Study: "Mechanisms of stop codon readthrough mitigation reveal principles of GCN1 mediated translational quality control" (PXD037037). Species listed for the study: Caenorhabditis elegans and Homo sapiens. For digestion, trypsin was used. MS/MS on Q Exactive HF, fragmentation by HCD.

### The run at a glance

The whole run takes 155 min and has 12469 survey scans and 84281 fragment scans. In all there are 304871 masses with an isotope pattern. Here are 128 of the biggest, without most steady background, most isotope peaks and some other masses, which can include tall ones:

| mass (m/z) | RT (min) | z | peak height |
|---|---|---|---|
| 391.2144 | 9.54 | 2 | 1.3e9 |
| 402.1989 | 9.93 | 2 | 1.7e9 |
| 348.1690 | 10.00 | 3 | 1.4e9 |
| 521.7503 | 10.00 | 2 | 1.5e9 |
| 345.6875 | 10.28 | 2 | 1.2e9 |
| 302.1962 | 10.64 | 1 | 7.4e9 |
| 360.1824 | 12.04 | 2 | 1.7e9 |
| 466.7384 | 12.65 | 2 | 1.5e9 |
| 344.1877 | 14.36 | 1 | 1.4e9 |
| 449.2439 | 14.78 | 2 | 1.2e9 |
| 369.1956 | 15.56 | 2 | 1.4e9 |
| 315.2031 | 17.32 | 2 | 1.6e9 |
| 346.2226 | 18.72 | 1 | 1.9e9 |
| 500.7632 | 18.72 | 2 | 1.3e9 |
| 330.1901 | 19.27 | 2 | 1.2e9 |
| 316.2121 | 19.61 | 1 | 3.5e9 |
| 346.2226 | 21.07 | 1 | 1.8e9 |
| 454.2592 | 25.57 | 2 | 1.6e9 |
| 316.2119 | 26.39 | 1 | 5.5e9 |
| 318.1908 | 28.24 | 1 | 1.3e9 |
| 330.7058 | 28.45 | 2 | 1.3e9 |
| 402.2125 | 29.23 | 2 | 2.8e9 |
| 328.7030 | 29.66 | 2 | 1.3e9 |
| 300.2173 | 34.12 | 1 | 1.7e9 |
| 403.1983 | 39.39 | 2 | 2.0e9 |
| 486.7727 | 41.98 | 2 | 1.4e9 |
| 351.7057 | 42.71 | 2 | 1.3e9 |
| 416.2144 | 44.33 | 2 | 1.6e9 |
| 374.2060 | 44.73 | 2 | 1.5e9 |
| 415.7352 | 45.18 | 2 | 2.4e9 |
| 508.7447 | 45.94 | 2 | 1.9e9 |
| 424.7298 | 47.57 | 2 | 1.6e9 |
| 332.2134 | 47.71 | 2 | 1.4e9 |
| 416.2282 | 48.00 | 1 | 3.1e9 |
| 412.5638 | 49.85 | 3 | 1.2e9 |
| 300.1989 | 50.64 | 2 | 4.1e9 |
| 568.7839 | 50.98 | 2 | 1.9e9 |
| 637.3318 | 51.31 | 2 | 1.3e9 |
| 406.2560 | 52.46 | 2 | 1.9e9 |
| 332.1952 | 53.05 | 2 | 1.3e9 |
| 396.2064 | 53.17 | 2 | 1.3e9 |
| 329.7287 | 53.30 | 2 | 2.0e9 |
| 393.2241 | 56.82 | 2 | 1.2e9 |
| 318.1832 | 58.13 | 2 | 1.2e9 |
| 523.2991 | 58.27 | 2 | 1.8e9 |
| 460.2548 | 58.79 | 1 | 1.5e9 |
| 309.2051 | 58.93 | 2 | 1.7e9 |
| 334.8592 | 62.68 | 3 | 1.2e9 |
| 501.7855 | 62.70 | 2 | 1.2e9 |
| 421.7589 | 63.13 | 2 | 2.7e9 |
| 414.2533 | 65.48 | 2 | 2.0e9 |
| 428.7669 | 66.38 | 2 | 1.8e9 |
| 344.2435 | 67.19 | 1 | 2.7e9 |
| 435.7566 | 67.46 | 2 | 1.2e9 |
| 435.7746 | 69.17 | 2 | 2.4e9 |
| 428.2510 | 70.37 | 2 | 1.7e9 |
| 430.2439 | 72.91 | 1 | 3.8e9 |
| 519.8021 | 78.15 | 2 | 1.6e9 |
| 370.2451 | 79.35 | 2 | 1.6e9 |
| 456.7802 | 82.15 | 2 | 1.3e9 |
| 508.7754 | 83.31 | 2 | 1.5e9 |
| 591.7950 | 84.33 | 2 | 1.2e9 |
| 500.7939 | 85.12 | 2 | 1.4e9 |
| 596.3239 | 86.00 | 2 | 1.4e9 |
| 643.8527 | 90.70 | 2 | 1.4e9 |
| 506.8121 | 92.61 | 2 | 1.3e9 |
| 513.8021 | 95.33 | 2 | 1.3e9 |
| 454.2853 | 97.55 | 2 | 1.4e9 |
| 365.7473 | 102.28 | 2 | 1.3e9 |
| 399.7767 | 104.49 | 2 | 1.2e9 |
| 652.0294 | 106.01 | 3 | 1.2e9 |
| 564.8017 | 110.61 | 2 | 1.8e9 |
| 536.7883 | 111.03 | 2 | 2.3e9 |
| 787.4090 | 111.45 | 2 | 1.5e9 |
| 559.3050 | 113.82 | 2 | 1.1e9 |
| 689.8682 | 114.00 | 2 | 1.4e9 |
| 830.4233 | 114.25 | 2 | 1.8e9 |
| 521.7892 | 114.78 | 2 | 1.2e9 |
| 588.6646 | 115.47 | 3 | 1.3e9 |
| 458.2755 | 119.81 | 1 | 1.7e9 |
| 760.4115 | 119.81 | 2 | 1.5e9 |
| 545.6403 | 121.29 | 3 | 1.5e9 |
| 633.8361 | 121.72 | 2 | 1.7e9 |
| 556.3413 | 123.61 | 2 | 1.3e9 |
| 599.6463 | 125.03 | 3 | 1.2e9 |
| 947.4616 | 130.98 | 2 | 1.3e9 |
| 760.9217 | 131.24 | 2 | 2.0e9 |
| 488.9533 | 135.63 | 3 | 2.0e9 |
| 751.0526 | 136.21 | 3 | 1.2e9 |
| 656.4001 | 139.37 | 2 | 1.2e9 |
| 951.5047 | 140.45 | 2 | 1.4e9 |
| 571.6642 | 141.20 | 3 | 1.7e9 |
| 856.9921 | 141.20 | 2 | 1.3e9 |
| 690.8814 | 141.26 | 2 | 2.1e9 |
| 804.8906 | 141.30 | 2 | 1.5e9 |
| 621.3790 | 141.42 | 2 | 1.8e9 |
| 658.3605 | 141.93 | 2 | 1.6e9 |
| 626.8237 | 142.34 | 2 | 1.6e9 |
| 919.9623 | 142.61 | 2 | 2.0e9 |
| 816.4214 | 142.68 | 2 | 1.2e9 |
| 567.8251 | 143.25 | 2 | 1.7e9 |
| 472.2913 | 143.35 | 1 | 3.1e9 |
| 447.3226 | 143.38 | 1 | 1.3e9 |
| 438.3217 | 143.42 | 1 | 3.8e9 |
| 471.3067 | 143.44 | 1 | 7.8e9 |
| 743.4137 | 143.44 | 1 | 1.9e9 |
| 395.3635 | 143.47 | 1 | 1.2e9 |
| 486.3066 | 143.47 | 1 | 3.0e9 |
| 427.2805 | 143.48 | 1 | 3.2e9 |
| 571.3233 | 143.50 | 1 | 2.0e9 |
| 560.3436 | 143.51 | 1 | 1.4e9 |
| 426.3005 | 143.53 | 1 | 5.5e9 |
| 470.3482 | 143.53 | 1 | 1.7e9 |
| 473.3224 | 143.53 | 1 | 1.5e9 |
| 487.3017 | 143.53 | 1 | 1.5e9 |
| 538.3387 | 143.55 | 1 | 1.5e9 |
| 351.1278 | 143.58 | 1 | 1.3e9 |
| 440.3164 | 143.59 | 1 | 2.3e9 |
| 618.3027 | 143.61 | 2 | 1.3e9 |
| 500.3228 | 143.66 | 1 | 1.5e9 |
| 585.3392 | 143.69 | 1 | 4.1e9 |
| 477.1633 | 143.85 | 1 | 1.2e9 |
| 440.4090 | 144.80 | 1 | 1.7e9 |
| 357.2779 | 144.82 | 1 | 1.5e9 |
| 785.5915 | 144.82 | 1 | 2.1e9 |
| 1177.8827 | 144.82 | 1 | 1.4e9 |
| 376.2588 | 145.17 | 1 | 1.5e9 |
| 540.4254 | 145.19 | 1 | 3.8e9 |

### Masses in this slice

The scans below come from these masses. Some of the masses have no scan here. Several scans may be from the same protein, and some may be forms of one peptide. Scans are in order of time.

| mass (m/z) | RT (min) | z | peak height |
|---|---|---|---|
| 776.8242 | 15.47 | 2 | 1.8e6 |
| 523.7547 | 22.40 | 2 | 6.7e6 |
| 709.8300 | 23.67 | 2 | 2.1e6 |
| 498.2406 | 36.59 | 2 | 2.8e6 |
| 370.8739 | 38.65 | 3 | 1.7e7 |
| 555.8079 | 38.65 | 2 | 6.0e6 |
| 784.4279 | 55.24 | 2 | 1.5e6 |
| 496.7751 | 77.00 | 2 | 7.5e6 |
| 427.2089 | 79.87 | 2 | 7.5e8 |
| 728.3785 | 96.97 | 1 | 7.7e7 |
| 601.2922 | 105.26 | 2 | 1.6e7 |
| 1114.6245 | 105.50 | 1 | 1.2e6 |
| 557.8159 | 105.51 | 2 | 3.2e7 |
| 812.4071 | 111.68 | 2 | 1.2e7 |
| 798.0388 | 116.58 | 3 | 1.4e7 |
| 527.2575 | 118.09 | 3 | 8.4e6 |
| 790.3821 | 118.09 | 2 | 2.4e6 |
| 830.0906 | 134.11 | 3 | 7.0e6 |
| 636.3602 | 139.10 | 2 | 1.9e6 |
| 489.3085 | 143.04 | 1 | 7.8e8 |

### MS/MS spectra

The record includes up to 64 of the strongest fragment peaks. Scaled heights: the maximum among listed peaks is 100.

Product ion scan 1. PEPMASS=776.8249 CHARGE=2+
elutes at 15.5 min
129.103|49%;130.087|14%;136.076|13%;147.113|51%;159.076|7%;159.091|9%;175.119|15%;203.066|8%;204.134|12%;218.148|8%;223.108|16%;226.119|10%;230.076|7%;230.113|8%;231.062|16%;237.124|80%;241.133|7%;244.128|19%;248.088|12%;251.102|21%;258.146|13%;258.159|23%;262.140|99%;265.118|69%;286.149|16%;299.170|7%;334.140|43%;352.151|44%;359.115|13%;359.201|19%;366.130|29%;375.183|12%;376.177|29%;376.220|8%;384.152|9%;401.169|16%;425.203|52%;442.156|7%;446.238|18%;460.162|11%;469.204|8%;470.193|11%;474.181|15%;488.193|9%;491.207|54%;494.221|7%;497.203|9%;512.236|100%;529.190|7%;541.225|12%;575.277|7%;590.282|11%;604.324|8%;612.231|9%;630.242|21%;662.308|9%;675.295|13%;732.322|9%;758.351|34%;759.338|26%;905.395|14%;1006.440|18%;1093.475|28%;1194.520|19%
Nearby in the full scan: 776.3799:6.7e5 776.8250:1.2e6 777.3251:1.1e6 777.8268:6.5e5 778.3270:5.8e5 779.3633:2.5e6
Sequence: DDQTSTENSESPSR
Certainty: 0.99
Protein: Nanos-type domain-containing protein (nos-3, A0A7R9XMZ3)
Labelled peaks:
175.12	y1
203.07	a2
231.06	b2
359.12	b3
359.20	y3
442.16	b4-H2O
446.24	y4
460.16	b4
529.19	b5-H2O
575.28	y5
630.24	b6-H2O
662.31	y6
758.35	y7-H2O
759.34	y7-NH3
905.40	y8
1006.44	y9
1093.48	y10
1194.52	y11

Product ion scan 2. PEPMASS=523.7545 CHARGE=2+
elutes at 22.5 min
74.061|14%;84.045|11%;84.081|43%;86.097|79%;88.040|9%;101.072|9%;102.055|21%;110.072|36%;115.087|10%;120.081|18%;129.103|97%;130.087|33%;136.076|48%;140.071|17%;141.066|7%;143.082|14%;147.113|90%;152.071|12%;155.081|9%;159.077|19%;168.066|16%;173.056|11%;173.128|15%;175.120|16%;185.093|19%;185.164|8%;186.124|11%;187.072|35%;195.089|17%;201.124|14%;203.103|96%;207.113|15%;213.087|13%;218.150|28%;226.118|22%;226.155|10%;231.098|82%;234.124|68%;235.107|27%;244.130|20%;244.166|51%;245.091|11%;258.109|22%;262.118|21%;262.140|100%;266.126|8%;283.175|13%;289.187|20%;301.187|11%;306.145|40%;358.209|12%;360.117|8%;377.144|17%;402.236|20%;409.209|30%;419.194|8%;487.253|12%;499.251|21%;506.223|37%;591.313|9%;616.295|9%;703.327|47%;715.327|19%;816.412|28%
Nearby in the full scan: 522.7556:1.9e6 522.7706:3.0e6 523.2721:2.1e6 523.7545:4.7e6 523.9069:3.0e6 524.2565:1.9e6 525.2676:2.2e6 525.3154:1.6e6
Sequence: TEISEENPK
Certainty: 0.99
Protein: Nanos-type domain-containing protein (nos-3, A0A7R9XMZ3)
Labelled peaks:
74.06	a1
84.05	imm. E-H2O
84.08	imm. K-NH3
86.10	imm. L/I
102.06	imm. E
129.10	y1-H2O
130.09	y1-NH3
147.11	y1
203.10	a2
213.09	b2-H2O
226.16	y2-H2O
231.10	b2
244.13	y4^2
244.17	y2
358.21	y3
487.25	y4
616.30	y5
703.33	y6
816.41	y7

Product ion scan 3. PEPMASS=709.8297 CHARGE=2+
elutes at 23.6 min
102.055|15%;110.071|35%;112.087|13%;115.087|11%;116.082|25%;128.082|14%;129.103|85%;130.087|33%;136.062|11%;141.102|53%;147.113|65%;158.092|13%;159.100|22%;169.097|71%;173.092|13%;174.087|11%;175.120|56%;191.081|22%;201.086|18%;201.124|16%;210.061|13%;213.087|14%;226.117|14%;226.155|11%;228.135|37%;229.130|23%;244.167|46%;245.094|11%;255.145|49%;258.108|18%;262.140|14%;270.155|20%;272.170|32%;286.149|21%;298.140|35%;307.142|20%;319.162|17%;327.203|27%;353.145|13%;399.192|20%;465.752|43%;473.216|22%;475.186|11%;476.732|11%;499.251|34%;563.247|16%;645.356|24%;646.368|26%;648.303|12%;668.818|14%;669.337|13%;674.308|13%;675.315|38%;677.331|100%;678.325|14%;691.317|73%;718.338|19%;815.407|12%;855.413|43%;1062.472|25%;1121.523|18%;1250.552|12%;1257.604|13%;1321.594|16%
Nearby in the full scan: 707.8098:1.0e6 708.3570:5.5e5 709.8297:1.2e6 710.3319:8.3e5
Sequence: PAETSTNPM(+15.99)ETPK
Certainty: 0.90
Runners-up: PAETSTNP(+15.99)METPK (confidence 0.10)
The peaks do not settle the modification site.
Protein: SRF-dependent transcription regulation-associated protein (C03H5.3, O16657)
Labelled peaks for the first candidate:
102.06	imm. E
129.10	y1-H2O
130.09	y1-NH3
141.10	a2
147.11	y1
169.10	b2
226.16	y2-H2O
244.17	y2
298.14	b3
327.20	y3-H2O
399.19	b4
475.19	internal-PM(+15.99)ET
718.34	y6
1121.52	y10
1250.55	y11
1257.60	y12-CH4SO
1321.59	y12

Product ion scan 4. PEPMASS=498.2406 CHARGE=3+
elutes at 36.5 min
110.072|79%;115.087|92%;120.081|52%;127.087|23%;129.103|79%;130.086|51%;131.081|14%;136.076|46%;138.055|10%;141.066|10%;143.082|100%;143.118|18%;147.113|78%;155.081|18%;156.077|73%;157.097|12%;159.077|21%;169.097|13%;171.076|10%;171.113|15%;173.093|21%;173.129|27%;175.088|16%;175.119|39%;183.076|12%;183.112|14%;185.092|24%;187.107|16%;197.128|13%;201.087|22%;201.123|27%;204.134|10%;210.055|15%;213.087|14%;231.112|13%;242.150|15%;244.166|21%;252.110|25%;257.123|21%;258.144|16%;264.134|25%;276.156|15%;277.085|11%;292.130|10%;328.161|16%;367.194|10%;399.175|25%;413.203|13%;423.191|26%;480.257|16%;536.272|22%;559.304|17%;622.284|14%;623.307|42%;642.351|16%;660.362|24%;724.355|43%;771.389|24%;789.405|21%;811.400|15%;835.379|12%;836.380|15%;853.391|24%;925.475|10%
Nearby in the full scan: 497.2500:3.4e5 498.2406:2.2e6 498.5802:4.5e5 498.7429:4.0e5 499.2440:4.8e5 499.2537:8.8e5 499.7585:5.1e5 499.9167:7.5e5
Sequence: none found

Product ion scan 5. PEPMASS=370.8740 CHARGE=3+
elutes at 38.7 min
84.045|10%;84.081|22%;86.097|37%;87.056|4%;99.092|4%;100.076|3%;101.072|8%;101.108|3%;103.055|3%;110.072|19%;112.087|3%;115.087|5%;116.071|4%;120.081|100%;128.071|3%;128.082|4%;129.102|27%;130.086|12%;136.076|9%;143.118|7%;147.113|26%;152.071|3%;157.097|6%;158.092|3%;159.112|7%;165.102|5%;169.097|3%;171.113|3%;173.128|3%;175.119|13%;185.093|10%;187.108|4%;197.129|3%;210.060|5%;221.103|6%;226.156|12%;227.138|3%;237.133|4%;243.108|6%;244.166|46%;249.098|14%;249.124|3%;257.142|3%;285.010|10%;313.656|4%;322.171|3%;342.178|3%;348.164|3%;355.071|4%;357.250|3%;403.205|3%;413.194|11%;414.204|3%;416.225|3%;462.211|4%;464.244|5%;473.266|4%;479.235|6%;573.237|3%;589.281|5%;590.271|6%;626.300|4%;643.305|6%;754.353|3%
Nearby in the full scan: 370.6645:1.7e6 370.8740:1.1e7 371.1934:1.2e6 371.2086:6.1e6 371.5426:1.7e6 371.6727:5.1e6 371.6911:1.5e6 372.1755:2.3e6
Sequence: FQHVNQIPK
Certainty: 0.99
Protein: Mitochondrial import inner membrane translocase subunit Tim21 (CELE_F32A11.1, O62198)
Labelled peaks:
84.05	imm. Q-NH3
84.08	imm. K-NH3
86.10	imm. L/I
87.06	imm. N
101.07	imm. Q
101.11	imm. K
110.07	imm. H
120.08	imm. F
129.10	y1-H2O
130.09	y1-NH3
147.11	y1
226.16	y2-H2O
227.14	y2-NH3
237.13	internal-HV
243.11	internal-NQ
244.17	y2
313.66	b5^2
342.18	internal-VNQ
357.25	y3
413.19	b3
479.24	internal-QHVN
626.30	b5

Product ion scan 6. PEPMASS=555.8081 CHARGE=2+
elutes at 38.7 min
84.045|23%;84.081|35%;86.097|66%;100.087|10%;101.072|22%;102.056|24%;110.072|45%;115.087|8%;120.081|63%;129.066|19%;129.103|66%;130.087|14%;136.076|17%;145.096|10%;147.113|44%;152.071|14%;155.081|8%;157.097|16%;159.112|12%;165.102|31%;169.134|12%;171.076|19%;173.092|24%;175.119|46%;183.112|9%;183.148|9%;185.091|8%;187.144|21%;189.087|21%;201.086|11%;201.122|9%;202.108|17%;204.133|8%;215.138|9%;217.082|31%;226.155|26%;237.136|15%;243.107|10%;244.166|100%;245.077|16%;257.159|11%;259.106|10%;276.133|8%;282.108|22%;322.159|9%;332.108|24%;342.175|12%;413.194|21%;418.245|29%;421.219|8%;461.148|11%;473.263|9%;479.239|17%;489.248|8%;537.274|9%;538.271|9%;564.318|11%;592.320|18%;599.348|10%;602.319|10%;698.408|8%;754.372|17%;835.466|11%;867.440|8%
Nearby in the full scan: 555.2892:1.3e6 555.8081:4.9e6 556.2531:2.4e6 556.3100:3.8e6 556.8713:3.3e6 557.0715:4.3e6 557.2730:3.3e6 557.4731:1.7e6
The same neutral mass as scan 5, at another charge and at about the same time. Recurring here: that scan's b3, y1 and y2.
Sequence: FQHVNQIPK
Certainty: 0.99
Protein: Mitochondrial import inner membrane translocase subunit Tim21 (CELE_F32A11.1, O62198)
Labelled peaks:
84.05	imm. Q-NH3
84.08	imm. K-NH3
86.10	imm. L/I
101.07	imm. Q
110.07	imm. H
120.08	imm. F
129.10	y1-H2O
130.09	y1-NH3
147.11	y1
226.16	y2-H2O
244.17	y2
259.11	b2-NH3
276.13	b2
342.18	internal-VNQ
413.19	b3
418.25	y7^2
599.35	y5
698.41	y6
754.37	b6
835.47	y7
867.44	b7

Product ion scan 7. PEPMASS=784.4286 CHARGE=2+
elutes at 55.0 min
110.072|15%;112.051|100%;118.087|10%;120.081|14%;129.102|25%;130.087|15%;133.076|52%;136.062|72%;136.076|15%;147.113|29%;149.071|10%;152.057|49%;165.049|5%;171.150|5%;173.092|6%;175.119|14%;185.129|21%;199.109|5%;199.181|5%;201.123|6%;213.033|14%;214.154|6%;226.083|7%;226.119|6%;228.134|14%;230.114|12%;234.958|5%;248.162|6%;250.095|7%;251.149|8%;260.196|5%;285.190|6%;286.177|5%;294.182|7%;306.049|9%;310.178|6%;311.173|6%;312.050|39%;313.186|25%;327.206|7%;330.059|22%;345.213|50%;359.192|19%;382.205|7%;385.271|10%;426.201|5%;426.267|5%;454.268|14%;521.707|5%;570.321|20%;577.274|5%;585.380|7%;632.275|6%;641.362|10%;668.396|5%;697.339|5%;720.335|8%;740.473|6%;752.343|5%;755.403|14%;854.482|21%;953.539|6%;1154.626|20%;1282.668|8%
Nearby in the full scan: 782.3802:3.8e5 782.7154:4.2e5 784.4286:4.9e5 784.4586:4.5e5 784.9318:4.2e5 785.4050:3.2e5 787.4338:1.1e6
Sequence: IATQSNVVNAPQPTK
Certainty: 0.99
Protein: RING-type domain-containing protein (rcs-1, A8WFJ8)
Labelled peaks:
129.10	y1-H2O
130.09	y1-NH3
147.11	y1
185.13	b2
248.16	y2
286.18	b3
313.19	internal-NVV
327.21	y3-H2O
345.21	y3
570.32	y5
641.36	y6
697.34	b7-NH3
755.40	y7
854.48	y8
953.54	y9
1154.63	y11
1282.67	y12

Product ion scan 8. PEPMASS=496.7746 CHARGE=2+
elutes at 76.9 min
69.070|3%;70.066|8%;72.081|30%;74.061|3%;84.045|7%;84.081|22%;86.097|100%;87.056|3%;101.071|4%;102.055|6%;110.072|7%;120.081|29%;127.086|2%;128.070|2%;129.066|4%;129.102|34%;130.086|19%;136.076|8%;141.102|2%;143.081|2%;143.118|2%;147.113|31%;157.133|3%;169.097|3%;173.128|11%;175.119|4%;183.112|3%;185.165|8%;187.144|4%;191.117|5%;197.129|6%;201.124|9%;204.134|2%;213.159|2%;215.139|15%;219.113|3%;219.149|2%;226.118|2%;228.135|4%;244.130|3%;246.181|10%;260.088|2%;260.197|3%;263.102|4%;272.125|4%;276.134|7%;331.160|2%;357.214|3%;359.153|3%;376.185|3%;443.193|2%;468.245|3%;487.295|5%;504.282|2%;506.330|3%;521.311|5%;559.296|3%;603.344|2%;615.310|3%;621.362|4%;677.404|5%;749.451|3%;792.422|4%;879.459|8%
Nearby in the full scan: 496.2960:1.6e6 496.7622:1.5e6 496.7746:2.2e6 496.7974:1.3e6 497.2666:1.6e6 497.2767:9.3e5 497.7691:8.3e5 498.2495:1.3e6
Sequence: ISDGVFQVK
Certainty: 0.90
Protein: SRF-dependent transcription regulation-associated protein (C03H5.3, O16657)
Labelled peaks:
72.08	imm. V
84.05	imm. Q-NH3
84.08	imm. K-NH3
86.10	imm. L/I
101.07	imm. Q
120.08	imm. F
129.10	y1-H2O
130.09	y1-NH3
147.11	y1
173.13	a2
183.11	b2-H2O
201.12	b2
228.14	internal-QV
246.18	y2
260.09	internal-SDG
272.13	internal-DGV
276.13	internal-FQ
357.21	y3-NH3
504.28	y4-NH3
521.31	y4
603.34	y5-NH3
677.40	y6
792.42	y7
879.46	y8

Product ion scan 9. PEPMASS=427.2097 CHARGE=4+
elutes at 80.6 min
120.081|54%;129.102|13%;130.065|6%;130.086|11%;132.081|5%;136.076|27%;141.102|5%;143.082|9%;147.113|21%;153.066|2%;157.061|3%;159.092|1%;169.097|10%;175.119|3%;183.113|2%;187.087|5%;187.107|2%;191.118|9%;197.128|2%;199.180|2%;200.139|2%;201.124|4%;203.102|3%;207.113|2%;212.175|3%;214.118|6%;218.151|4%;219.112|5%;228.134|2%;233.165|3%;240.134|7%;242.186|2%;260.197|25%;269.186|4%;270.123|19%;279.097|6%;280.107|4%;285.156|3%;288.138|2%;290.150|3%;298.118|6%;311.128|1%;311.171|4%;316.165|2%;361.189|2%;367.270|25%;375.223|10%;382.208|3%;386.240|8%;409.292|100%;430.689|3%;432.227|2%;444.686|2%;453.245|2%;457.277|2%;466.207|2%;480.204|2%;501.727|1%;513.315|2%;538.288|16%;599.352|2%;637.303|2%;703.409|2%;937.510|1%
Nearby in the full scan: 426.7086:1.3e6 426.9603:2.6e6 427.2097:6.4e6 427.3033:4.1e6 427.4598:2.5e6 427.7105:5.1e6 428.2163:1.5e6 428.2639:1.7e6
Sequence: no confident match

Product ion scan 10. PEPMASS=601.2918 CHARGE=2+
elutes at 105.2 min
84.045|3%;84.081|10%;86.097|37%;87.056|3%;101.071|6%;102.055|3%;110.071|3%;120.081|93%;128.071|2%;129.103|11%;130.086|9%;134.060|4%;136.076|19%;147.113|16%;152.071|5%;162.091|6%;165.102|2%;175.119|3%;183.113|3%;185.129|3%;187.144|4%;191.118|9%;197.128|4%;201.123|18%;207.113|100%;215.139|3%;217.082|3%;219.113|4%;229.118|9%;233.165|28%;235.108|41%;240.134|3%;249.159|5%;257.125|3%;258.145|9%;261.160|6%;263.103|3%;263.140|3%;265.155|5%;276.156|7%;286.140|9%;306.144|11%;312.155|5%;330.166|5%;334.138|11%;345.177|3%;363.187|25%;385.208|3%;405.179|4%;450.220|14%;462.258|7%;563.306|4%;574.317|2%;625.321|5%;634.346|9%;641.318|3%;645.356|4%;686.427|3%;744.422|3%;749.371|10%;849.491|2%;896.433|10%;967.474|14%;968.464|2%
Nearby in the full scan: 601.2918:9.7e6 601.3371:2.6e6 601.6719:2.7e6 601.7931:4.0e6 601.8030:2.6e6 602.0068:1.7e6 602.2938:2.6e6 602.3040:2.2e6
Sequence: SFAFDALSSEK
Certainty: 0.99
Protein: Probable N-acetylgalactosaminyltransferase 8 (gly-8, O45293)
Labelled peaks:
84.05	imm. E-H2O
84.08	imm. K-NH3
86.10	imm. L/I
102.06	imm. E
120.08	imm. F
129.10	y1-H2O
130.09	y1-NH3
147.11	y1
183.11	internal-LS-H2O
185.13	internal-AL
191.12	internal-FA-CO
201.12	internal-LS
207.11	a2
217.08	internal-SE
219.11	internal-FA
235.11	b2
258.15	y2-H2O
263.10	internal-FD
276.16	y2
306.14	b3
334.14	internal-AFD
345.18	y3-H2O
363.19	y3
405.18	internal-AFDA
450.22	y4
563.31	y5
634.35	y6
749.37	y7
896.43	y8
967.47	y9

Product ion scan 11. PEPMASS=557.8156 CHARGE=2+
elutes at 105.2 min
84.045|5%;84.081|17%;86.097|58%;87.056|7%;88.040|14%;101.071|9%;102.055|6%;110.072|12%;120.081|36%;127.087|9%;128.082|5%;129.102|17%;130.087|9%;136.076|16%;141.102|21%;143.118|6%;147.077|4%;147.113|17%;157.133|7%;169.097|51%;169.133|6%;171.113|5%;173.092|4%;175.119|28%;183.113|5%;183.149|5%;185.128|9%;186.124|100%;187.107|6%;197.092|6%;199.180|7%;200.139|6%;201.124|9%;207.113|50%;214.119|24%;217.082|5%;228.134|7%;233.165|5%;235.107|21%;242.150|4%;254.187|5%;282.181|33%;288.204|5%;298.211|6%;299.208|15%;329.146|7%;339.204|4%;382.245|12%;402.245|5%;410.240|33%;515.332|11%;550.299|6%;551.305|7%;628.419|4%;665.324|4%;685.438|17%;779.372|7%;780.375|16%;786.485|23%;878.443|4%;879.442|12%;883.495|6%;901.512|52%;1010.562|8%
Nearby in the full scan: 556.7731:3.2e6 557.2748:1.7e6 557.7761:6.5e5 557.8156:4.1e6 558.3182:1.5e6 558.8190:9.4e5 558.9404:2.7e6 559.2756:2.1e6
Sequence: NVDTGLLNLR
Certainty: 0.99
Protein: Mitochondrial import inner membrane translocase subunit Tim21 (CELE_F32A11.1, O62198)
Labelled peaks:
86.10	imm. L/I
87.06	a1
88.04	imm. D
175.12	y1
186.12	a2
197.09	b2-NH3
214.12	b2
288.20	y2
329.15	b3
402.25	y3
515.33	y4
628.42	y5
685.44	y6
786.49	y7
883.50	y8-H2O
901.51	y8

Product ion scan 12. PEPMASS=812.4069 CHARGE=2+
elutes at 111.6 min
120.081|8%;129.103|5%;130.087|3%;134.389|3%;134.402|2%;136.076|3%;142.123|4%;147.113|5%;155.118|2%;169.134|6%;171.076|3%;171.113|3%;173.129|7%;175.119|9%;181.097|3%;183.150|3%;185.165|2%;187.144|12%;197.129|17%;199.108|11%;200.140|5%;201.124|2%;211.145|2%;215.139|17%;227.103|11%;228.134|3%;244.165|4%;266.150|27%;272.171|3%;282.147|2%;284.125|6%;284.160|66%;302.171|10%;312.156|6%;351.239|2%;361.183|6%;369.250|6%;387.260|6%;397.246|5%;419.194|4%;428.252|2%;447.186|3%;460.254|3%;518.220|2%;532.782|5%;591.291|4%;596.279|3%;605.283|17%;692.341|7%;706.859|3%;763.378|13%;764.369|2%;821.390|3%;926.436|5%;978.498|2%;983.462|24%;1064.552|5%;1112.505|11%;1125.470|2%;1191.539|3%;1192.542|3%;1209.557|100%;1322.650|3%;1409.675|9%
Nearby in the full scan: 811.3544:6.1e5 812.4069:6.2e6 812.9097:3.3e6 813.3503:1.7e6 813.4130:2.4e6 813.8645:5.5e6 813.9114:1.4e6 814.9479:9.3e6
Sequence: ITSLPEGYATMVGER
Certainty: 0.99
Protein: Heavy metal tolerance factor 1 (hmt-1, G5EFD4)
Labelled peaks:
136.08	imm. Y
173.13	internal-SL-CO
175.12	y1
183.15	internal-LP-CO
187.14	a2
197.13	b2-H2O
199.11	internal-PE-CO
201.12	internal-SL
211.15	internal-LP
215.14	b2
227.10	internal-PE
284.13	internal-PEG
284.16	b3-H2O
302.17	b3
361.18	y3
397.25	b4-H2O
447.19	internal-PEGY
460.25	y4
591.29	y5
596.28	y11-H2O^2
605.28	y11^2
692.34	y6
763.38	y7
926.44	y8
983.46	y9
1112.51	y10
1191.54	y11-H2O
1192.54	y11-NH3
1209.56	y11
1322.65	y12
1409.68	y13

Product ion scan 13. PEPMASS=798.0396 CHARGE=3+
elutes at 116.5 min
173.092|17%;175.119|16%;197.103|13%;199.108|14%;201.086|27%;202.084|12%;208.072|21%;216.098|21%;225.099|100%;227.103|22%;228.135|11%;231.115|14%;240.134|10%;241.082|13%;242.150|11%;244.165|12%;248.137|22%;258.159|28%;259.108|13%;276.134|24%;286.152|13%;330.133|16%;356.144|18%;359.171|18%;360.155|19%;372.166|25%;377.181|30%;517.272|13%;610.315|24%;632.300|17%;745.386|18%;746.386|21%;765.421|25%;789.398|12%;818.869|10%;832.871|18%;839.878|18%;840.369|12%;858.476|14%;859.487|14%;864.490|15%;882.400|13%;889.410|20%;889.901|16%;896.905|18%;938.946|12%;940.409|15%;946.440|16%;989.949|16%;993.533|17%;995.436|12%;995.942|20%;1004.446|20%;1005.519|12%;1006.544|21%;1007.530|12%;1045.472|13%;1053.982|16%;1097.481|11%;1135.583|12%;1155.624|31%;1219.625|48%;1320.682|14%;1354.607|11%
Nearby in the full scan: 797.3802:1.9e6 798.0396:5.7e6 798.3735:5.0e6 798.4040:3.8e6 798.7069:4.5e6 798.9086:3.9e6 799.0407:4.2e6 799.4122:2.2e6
Sequence: not identified

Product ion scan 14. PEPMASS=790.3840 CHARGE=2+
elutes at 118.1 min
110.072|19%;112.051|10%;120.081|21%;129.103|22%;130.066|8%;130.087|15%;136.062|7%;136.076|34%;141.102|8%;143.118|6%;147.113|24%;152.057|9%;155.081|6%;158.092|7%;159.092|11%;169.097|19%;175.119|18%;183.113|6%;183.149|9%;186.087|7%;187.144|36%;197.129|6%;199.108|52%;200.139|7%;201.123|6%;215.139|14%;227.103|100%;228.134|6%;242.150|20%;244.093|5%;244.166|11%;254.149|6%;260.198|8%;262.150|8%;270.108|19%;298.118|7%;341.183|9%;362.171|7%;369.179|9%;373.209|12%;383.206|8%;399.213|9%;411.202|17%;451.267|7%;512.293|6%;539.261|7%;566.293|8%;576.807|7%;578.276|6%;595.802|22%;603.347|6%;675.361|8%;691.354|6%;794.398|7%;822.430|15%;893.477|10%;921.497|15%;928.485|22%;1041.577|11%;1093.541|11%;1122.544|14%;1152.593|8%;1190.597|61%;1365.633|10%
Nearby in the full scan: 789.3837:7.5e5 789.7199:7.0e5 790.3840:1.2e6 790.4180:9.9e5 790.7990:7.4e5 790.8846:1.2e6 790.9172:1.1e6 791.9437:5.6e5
Sequence: TIDQGGDVLDDYIR
Certainty: 0.99
Protein: Uncharacterized protein ZK632.2 (ZK632.2, P34648)
Labelled peaks:
136.08	imm. Y
158.09	y1-NH3
175.12	y1
187.14	a2
197.13	b2-H2O
215.14	b2
451.27	y3
566.29	y4
794.40	y6
893.48	y7
1122.54	y10
1365.63	y12

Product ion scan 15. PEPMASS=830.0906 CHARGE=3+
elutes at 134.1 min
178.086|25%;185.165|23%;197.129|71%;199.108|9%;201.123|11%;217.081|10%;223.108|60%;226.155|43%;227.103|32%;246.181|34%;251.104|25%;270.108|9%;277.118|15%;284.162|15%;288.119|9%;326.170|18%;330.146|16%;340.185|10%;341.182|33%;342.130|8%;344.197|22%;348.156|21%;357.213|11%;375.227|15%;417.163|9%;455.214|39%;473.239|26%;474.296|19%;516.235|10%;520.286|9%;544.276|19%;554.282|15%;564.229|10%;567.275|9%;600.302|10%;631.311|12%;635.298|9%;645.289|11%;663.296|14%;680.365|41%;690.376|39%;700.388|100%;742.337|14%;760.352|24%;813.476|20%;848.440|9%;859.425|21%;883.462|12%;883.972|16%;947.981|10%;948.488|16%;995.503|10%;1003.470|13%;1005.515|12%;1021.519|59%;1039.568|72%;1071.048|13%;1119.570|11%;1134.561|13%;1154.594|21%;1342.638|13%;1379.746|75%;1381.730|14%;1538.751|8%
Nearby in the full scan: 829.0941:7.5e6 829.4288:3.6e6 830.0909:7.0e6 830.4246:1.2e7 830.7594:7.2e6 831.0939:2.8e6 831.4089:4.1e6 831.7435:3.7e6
Sequence: YSPVFEASEVPKDPEIPEVEVK
Certainty: 0.99
Protein: A-to-I RNA editing regulator adr-1 (adr-1, Q9U3D6)
Labelled peaks:
197.13	internal-PV
199.11	internal-PE-CO
217.08	internal-SE
223.11	a2
226.16	internal-PK
227.10	internal-PE
246.18	y2
251.10	b2
270.11	internal-EAS-H2O
277.12	internal-FE
284.16	internal-SPV
288.12	internal-EAS
326.17	internal-EVP
330.15	b3-H2O
340.19	internal-PEI
341.18	internal-PKD
342.13	internal-DPE
344.20	internal-PVF
348.16	b3
357.21	y3-H2O
375.23	y3
417.16	internal-EASE
455.21	internal-DPEI
473.24	internal-PVFE
474.30	y4
520.29	y9^2
544.28	internal-PVFEA
554.28	internal-PEVEV
567.28	internal-PKDPE
631.31	internal-PVFEAS
680.37	internal-PKDPEI
690.38	y12^2
700.39	y6
813.48	y7
883.46	y16^2
947.98	y17^2
948.49	y17^2 M+1
1021.52	y18^2
1039.57	y9
1071.05	y19^2
1119.57	y20^2
1154.59	y10
1379.75	y12

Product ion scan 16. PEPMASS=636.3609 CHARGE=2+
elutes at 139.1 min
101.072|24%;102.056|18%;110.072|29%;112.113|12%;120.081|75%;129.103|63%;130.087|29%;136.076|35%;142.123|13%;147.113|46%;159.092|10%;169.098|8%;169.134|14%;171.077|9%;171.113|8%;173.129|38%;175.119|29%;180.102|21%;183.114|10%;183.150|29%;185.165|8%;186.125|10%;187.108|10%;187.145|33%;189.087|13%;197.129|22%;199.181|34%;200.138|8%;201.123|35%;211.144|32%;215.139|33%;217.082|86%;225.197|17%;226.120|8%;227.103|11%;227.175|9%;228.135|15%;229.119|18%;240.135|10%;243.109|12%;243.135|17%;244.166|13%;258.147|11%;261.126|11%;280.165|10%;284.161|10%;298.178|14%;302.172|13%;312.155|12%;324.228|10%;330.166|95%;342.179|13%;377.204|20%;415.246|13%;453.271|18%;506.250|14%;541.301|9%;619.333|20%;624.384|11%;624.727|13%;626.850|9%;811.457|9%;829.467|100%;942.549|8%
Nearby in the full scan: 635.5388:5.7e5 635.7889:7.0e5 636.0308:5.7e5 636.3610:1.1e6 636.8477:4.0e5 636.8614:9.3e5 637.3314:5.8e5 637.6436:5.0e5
Sequence: TDLIPLLETEK
Certainty: 0.99
Protein: Zinc finger protein tra-4 (tra-4, Q20709)
Labelled peaks:
102.06	imm. E
129.10	y1-H2O
130.09	y1-NH3
147.11	y1
189.09	a2
217.08	b2
258.15	y2-H2O
302.17	a3
312.16	b3-H2O
324.23	internal-LIP
330.17	b3
377.20	y3
453.27	internal-PLLE
506.25	y4
619.33	y5
811.46	y7-H2O
829.47	y7
942.55	y8

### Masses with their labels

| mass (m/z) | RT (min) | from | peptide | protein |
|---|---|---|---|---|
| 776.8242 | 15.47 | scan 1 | DDQTSTENSESPSR | nos-3 |
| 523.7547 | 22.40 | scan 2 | TEISEENPK | nos-3 |
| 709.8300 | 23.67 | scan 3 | PAETSTNPM(+15.99)ETPK (site uncertain) | C03H5.3 |
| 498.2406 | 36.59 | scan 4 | not assigned | - |
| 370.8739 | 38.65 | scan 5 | FQHVNQIPK | Mitochondrial import inner membrane translocase subunit Tim21 (O62198) |
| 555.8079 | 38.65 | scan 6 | FQHVNQIPK | Mitochondrial import inner membrane translocase subunit Tim21 (O62198) |
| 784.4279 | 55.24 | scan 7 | IATQSNVVNAPQPTK | rcs-1 |
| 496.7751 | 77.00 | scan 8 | ISDGVFQVK | C03H5.3 |
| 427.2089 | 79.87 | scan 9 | not assigned | - |
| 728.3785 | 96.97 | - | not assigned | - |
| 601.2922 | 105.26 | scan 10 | SFAFDALSSEK | gly-8 |
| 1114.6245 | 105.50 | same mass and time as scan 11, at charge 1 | NVDTGLLNLR | Mitochondrial import inner membrane translocase subunit Tim21 (O62198) |
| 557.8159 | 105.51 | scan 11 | NVDTGLLNLR | Mitochondrial import inner membrane translocase subunit Tim21 (O62198) |
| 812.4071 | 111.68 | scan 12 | ITSLPEGYATMVGER | hmt-1 |
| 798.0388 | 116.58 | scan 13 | not assigned | - |
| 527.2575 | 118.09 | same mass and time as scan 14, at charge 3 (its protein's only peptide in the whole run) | TIDQGGDVLDDYIR | ZK632.2 (rests on one peptide) |
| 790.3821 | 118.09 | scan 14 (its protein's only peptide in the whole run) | TIDQGGDVLDDYIR | ZK632.2 (rests on one peptide) |
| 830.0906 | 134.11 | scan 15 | YSPVFEASEVPKDPEIPEVEVK | adr-1 |
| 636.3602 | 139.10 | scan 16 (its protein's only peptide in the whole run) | TDLIPLLETEK | tra-4 (rests on one peptide) |
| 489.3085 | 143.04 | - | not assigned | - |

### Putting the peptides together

- Scans 1 and 2: 2 peptides of Nanos-type domain-containing protein (nos-3, A0A7R9XMZ3). These scans cover residues 651-664 and 692-700 of its 888 residues.
- Scans 3 and 8: 2 peptides of SRF-dependent transcription regulation-associated protein (C03H5.3, O16657). These scans cover residues 22-34 and 222-230 of its 287 residues.
- Scans 5, 6 and 11: 2 peptides of Mitochondrial import inner membrane translocase subunit Tim21 (CELE_F32A11.1, O62198). These scans cover residues 66-74 and 114-123 of its 319 residues.